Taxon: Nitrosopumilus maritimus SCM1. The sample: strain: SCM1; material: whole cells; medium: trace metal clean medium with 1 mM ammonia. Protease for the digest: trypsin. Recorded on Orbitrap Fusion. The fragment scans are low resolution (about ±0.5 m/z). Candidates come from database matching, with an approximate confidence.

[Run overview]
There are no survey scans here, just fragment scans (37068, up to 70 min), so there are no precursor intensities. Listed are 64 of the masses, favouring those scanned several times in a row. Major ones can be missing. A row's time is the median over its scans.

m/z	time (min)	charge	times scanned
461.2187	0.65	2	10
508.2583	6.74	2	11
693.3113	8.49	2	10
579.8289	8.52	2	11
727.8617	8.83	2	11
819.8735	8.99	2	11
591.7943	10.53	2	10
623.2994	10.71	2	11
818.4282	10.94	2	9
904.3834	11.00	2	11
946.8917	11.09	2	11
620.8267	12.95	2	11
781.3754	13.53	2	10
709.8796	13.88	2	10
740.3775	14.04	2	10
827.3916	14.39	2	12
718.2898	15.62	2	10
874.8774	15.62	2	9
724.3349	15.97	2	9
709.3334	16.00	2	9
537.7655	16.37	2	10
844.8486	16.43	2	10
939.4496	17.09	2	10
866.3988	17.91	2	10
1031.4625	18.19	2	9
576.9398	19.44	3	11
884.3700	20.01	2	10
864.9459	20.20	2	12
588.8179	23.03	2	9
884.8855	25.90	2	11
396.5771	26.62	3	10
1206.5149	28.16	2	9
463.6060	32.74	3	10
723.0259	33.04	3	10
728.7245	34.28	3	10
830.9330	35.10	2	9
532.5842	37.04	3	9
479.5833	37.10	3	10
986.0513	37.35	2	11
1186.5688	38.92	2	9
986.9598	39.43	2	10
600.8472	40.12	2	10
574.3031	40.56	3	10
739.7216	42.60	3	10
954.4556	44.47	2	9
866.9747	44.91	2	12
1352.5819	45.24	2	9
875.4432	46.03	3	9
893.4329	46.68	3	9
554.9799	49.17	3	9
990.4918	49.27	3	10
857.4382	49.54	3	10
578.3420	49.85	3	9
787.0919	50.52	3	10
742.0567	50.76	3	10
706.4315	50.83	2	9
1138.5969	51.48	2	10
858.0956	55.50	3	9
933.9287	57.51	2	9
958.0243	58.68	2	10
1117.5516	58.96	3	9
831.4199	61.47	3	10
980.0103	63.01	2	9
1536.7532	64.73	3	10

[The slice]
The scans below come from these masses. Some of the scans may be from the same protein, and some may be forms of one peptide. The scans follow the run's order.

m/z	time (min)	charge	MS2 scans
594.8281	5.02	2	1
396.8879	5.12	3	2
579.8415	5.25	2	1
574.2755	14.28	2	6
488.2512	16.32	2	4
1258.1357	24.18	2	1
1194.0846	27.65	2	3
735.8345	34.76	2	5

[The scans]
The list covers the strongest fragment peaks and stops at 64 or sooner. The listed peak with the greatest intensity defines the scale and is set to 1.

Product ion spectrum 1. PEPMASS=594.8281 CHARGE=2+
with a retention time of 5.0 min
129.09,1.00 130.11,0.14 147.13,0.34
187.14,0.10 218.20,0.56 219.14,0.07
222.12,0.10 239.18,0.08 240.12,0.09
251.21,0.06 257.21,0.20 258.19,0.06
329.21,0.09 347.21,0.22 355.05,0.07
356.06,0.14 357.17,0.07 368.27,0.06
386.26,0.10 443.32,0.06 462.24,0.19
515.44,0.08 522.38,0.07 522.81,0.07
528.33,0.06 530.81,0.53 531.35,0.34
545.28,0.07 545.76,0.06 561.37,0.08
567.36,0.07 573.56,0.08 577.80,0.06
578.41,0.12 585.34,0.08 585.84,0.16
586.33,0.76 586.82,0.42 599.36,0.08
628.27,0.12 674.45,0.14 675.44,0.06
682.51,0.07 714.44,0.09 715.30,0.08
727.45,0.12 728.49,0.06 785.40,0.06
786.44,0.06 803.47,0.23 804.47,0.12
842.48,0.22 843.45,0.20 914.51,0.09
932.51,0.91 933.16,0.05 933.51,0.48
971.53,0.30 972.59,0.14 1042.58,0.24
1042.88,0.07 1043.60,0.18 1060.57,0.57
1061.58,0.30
Leading candidate: KKEELVDEAK, probability 0.99
From: Uncharacterized protein (Nmar_1396, A9A3N0)
Labelled peaks: 129.09: y1-H2O+ | 147.13: y1+ | 218.20: y2+ | 239.18: b2-H2O+ | 240.12: b2-NH3+ | 257.21: b2+ | 329.21: y3-H2O+ | 347.21: y3+ | 368.27: b3-H2O+ | 386.26: b3+ | 462.24: y4+ | 515.44: b4+ | 530.81: y9++ | 561.37: y5+ | 585.84: p-H2O++ | 628.27: b5+ | 674.45: y6+ | 675.44: y6+ isotope | 727.45: b6+ | 728.49: b6+ isotope | 785.40: y7-H2O+ | 786.44: y7-NH3+ | 803.47: y7+ | 804.47: y7+ isotope | 842.48: b7+ | 914.51: y8-H2O+ | 932.51: y8+ | 971.53: b8+ | 972.59: b8+ isotope | 1042.58: b9+ | 1060.57: y9+ | 1061.58: y9+ isotope

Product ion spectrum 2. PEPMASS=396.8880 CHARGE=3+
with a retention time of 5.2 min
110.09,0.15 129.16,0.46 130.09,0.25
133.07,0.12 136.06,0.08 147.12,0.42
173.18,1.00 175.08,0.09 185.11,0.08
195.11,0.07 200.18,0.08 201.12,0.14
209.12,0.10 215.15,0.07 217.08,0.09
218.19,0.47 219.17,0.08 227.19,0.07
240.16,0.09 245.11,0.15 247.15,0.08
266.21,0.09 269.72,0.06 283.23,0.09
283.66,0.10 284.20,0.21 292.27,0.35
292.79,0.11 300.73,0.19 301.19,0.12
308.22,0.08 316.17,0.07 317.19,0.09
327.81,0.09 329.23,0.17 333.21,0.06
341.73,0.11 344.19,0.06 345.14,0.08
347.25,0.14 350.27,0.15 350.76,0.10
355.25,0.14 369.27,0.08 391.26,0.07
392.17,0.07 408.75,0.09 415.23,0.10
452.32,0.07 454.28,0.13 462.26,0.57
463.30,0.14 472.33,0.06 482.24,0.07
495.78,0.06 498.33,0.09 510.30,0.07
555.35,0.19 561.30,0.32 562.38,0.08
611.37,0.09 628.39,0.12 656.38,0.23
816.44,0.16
Same neutral mass as scan 1, at another charge and at about the same time. Shared peaks include scan 1's b5+, y1+, y2+, y3+, y4+ and y5+.
Leading candidate: KKEELVDEAK, probability 0.99
From: Uncharacterized protein (Nmar_1396, A9A3N0)
Labelled peaks: 129.16: y1-H2O+ or b2++ | 147.12: y1+ | 200.18: y2-H2O+ | 201.12: y2-NH3+ | 218.19: y2+ | 240.16: b2-NH3+ | 347.25: y3+ | 355.25: b6-H2O++ | 369.27: b3-NH3+ | 462.26: y4+ | 463.30: y4+ isotope | 498.33: b4-NH3+ | 561.30: y5+ | 562.38: y5+ isotope | 628.39: b5+

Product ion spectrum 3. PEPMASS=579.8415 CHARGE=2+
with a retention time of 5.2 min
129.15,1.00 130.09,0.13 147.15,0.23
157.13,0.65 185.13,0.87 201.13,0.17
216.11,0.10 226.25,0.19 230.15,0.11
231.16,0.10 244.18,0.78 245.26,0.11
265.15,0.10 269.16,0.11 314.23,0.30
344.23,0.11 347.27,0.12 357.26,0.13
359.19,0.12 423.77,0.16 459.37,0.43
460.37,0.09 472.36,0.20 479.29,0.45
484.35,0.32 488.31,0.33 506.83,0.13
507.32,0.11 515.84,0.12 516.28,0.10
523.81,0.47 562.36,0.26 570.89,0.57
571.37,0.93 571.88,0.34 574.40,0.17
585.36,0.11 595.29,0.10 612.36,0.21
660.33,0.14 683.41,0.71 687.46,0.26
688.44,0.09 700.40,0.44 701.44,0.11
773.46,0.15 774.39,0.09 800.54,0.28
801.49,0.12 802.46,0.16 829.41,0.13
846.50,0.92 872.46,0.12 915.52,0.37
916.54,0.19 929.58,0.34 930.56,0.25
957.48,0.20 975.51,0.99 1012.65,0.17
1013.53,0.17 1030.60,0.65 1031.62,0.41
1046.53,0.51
Leading candidate: KTEILDSKPK, probability 0.99
From: Uncharacterized protein (Nmar_1396, A9A3N0)
Labelled peaks: 129.15: y1-H2O+ | 147.15: y1+ | 226.25: y2-H2O+ | 230.15: b2+ | 244.18: y2+ | 344.23: y6++ | 359.19: b3+ | 459.37: y4+ | 460.37: y4+ isotope | 472.36: b4+ | 506.83: b9++ or y9-H2O++ | 515.84: y9++ | 570.89: p-H2O++ | 574.40: y5+ | 585.36: b5+ | 683.41: b6-NH3+ | 687.46: y6+ | 688.44: y6+ isotope | 700.40: b6+ | 701.44: b6+ isotope | 800.54: y7+ | 801.49: y7+ isotope | 915.52: b8+ | 916.54: b8+ isotope | 929.58: y8+ | 930.56: y8+ isotope | 1012.65: b9+ | 1030.60: y9+ | 1031.62: y9+ isotope

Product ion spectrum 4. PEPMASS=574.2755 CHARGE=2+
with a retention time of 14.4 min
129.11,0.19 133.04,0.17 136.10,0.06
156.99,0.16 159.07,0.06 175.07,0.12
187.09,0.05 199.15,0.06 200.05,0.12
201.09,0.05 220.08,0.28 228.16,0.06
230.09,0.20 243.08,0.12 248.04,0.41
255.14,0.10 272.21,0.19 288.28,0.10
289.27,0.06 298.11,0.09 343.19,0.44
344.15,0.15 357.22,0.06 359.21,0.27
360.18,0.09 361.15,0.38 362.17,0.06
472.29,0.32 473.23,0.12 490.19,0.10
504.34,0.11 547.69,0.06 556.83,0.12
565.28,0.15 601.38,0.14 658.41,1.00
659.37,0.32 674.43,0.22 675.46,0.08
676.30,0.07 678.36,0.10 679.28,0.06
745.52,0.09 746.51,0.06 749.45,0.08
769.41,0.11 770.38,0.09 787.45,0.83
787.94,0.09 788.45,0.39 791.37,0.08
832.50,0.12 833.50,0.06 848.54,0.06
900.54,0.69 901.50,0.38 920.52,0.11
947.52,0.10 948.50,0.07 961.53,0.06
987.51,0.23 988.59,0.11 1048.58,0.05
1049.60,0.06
Leading candidate: C[Carbamidomethyl]SLEGEISPR, probability 0.99
From: Uncharacterized protein (Nmar_1396, A9A3N0)
Labelled peaks: 133.04: a1+ | 175.07: y1+ | 220.08: a2+ | 230.09: b2-H2O+ | 248.04: b2+ | 255.14: y2-NH3+ | 272.21: y2+ | 343.19: b3-H2O+ | 359.21: y3+ | 360.18: y3+ isotope | 361.15: b3+ | 362.17: b3+ isotope | 472.29: y4+ | 473.23: y4+ isotope | 490.19: b4+ | 565.28: p-H2O++ | 601.38: y5+ | 658.41: y6+ | 659.37: y6+ isotope | 676.30: b6+ | 769.41: y7-H2O+ | 787.45: y7+ | 900.54: y8+ | 901.50: y8+ isotope | 987.51: y9+ | 988.59: y9+ isotope

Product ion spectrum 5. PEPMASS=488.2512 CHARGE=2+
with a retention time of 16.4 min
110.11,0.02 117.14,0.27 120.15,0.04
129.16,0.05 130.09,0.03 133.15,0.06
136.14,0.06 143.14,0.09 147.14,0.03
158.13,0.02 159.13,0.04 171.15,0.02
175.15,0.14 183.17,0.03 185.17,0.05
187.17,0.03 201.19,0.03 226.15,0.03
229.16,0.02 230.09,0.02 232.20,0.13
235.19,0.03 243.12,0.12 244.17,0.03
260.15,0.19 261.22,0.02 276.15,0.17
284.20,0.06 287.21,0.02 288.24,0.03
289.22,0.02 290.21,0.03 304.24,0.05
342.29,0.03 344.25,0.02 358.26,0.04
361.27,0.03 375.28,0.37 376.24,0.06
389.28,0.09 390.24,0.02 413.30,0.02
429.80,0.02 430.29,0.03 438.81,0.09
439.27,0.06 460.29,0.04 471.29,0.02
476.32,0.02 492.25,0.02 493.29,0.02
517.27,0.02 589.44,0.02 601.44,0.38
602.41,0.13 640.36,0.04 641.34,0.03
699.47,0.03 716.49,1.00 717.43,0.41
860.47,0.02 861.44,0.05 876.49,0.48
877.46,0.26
Leading candidate: VC[Carbamidomethyl]DILAER, probability 0.99
From: Uncharacterized protein (Nmar_1396, A9A3N0)
Labelled peaks: 158.13: y1-NH3+ | 175.15: y1+ | 232.20: a2+ | 243.12: b2-NH3+ | 260.15: b2+ | 287.21: y2-NH3+ | 304.24: y2+ | 375.28: y3+ | 376.24: y3+ isotope | 438.81: y7++ | 460.29: a4+ | 601.44: y5+ | 602.41: y5+ isotope | 699.47: y6-NH3+ | 716.49: y6+ | 717.43: y6+ isotope | 876.49: y7+ | 877.46: y7+ isotope

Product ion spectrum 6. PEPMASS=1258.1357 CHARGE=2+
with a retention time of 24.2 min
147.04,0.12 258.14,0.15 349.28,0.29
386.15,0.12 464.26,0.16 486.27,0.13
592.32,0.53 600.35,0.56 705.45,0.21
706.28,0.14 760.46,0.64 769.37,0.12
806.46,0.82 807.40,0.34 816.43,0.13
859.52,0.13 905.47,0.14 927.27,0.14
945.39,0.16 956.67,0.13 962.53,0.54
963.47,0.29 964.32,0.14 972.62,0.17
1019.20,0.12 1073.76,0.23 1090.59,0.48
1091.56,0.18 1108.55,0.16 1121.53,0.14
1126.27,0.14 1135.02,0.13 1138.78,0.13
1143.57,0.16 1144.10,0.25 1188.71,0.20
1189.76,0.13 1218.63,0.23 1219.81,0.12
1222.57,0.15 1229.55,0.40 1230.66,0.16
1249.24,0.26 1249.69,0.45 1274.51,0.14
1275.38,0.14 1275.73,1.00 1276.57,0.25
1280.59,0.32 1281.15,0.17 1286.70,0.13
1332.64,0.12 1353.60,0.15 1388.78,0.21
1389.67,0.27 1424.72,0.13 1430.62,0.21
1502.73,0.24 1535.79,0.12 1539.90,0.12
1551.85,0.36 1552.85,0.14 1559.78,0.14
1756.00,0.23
Leading candidate: KTPISTQSIENSPC[Carbamidomethyl]LVC[Carbamidomethyl]PVEQK, probability 0.90
From: Uncharacterized protein (Nmar_1396, A9A3N0)
Labelled peaks: 147.04: y1+ | 258.14: y2-NH3+ | 386.15: y3-H2O+ | 486.27: y4-NH3+ | 600.35: y5+ | 760.46: y6+ | 859.52: y7+ | 956.67: b9+ | 972.62: y8+ | 1143.57: y20++ | 1229.55: y10+ | 1230.66: y10+ isotope | 1249.24: p-H2O++ | 1286.70: b12+ | 1430.62: y12+ | 1559.78: y13+ | 1756.00: b16+

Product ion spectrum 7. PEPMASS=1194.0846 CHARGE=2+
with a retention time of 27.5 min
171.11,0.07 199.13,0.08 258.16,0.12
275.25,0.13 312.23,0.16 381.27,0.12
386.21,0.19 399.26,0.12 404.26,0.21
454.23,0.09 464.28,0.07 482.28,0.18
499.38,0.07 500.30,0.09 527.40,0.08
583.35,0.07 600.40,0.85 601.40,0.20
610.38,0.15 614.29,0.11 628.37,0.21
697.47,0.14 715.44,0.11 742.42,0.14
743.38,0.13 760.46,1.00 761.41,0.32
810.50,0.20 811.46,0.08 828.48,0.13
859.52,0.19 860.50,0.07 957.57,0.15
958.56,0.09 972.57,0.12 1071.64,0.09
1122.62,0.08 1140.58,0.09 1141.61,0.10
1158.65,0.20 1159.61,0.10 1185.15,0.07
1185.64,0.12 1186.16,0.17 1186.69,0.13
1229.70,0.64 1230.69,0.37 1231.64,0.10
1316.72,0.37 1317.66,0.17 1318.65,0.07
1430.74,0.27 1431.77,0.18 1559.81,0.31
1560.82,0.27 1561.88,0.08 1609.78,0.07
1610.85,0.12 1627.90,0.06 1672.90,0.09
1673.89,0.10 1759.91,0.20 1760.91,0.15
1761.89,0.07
Relative to scan 6, the neutral mass is about 128.10 Da lighter. The peaks in common include that scan's y5+, y6+, y7+, y8+, y10+, y12+ and y13+. Moved by the same mass: that scan's b9+ to 828.48 (b8+ here), b12+ to 1158.65 (b11+ here), b16+ to 1627.90 (b15+ here).
Leading candidate: TPISTQSIENSPC[Carbamidomethyl]LVC[Carbamidomethyl]PVEQK, probability 0.99
From: Uncharacterized protein (Nmar_1396, A9A3N0)
Labelled peaks: 171.11: a2+ | 199.13: b2+ | 258.16: y2-NH3+ | 275.25: y2+ | 312.23: b3+ | 381.27: b4-H2O+ | 386.21: y3-H2O+ | 399.26: b4+ | 404.26: y3+ | 482.28: b5-H2O+ | 500.30: b5+ | 583.35: y5-NH3+ | 600.40: y5+ | 601.40: y5+ isotope | 610.38: b6-H2O+ | 628.37: b6+ | 697.47: b7-H2O+ | 715.44: b7+ | 742.42: y6-H2O+ | 760.46: y6+ | 761.41: y6+ isotope | 810.50: b8-H2O+ | 828.48: b8+ | 859.52: y7+ | 860.50: y7+ isotope | 957.57: b9+ | 958.56: b9+ isotope | 972.57: y8+ | 1071.64: b10+ | 1140.58: b11-H2O+ | 1141.61: b11-NH3+ | 1158.65: b11+ | 1159.61: b11+ isotope | 1185.15: p-H2O++ | 1229.70: y10+ | 1230.69: y10+ isotope | 1316.72: y11+ | 1317.66: y11+ isotope | 1430.74: y12+ | 1431.77: y12+ isotope | 1559.81: y13+ | 1560.82: y13+ isotope | 1609.78: b15-H2O+ | 1610.85: b15-NH3+ | 1627.90: b15+ | 1672.90: y14+ | 1673.89: y14+ isotope | 1759.91: y15+ | 1760.91: y15+ isotope

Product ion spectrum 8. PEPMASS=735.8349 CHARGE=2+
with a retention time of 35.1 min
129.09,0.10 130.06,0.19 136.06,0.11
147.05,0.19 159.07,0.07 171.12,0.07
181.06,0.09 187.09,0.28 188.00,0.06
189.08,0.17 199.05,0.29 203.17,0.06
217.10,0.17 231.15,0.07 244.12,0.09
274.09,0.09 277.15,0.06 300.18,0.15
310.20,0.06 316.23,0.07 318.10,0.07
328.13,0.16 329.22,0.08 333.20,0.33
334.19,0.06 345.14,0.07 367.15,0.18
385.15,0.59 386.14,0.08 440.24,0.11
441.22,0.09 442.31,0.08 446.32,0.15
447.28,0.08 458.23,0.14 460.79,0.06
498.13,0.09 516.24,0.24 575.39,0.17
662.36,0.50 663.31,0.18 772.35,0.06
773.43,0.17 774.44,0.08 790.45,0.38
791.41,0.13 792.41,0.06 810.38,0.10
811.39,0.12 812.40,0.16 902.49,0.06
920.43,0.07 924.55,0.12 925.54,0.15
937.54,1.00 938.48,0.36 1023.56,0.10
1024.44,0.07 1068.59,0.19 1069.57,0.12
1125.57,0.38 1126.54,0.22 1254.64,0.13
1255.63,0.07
Leading candidate: ESEGMFQSELWK, probability 0.99
From: Uncharacterized protein (Nmar_1396, A9A3N0)
Labelled peaks: 129.09: y1-H2O+ | 130.06: y1-NH3+ | 147.05: y1+ | 159.07: imm W | 189.08: a2+ | 199.05: b2-H2O+ | 217.10: b2+ | 316.23: y2-NH3+ | 318.10: a3+ | 328.13: b3-H2O+ | 333.20: y2+ | 385.15: b4-H2O+ | 446.32: y3+ | 516.24: b5-H2O+ | 575.39: y4+ | 662.36: y5+ | 772.35: y6-H2O+ | 773.43: y6-NH3+ | 774.44: y6-NH3+ isotope | 790.45: y6+ | 791.41: y6+ isotope | 920.43: y7-NH3+ | 937.54: y7+ | 938.48: y7+ isotope | 1068.59: y8+ | 1069.57: y8+ isotope | 1125.57: y9+ | 1126.54: y9+ isotope | 1254.64: y10+ | 1255.63: y10+ isotope

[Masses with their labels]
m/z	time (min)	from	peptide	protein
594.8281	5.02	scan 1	KKEELVDEAK	Uncharacterized protein (A9A3N0)
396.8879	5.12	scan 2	KKEELVDEAK	Uncharacterized protein (A9A3N0)
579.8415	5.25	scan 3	KTEILDSKPK	Uncharacterized protein (A9A3N0)
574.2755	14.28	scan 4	C[Carbamidomethyl]SLEGEISPR	Uncharacterized protein (A9A3N0)
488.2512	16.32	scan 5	VC[Carbamidomethyl]DILAER	Uncharacterized protein (A9A3N0)
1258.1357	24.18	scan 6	KTPISTQSIENSPC[Carbamidomethyl]LVC[Carbamidomethyl]PVEQK	Uncharacterized protein (A9A3N0)
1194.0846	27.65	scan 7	TPISTQSIENSPC[Carbamidomethyl]LVC[Carbamidomethyl]PVEQK	Uncharacterized protein (A9A3N0)
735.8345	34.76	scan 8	ESEGMFQSELWK	Uncharacterized protein (A9A3N0)

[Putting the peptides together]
- Scans 1, 2, 3, 4, 5, 6, 7 and 8: 7 peptides of Uncharacterized protein (Nmar_1396, A9A3N0). These scans cover residues 4-13, 25-34, 180-199 and 240-271 of its 291 residues.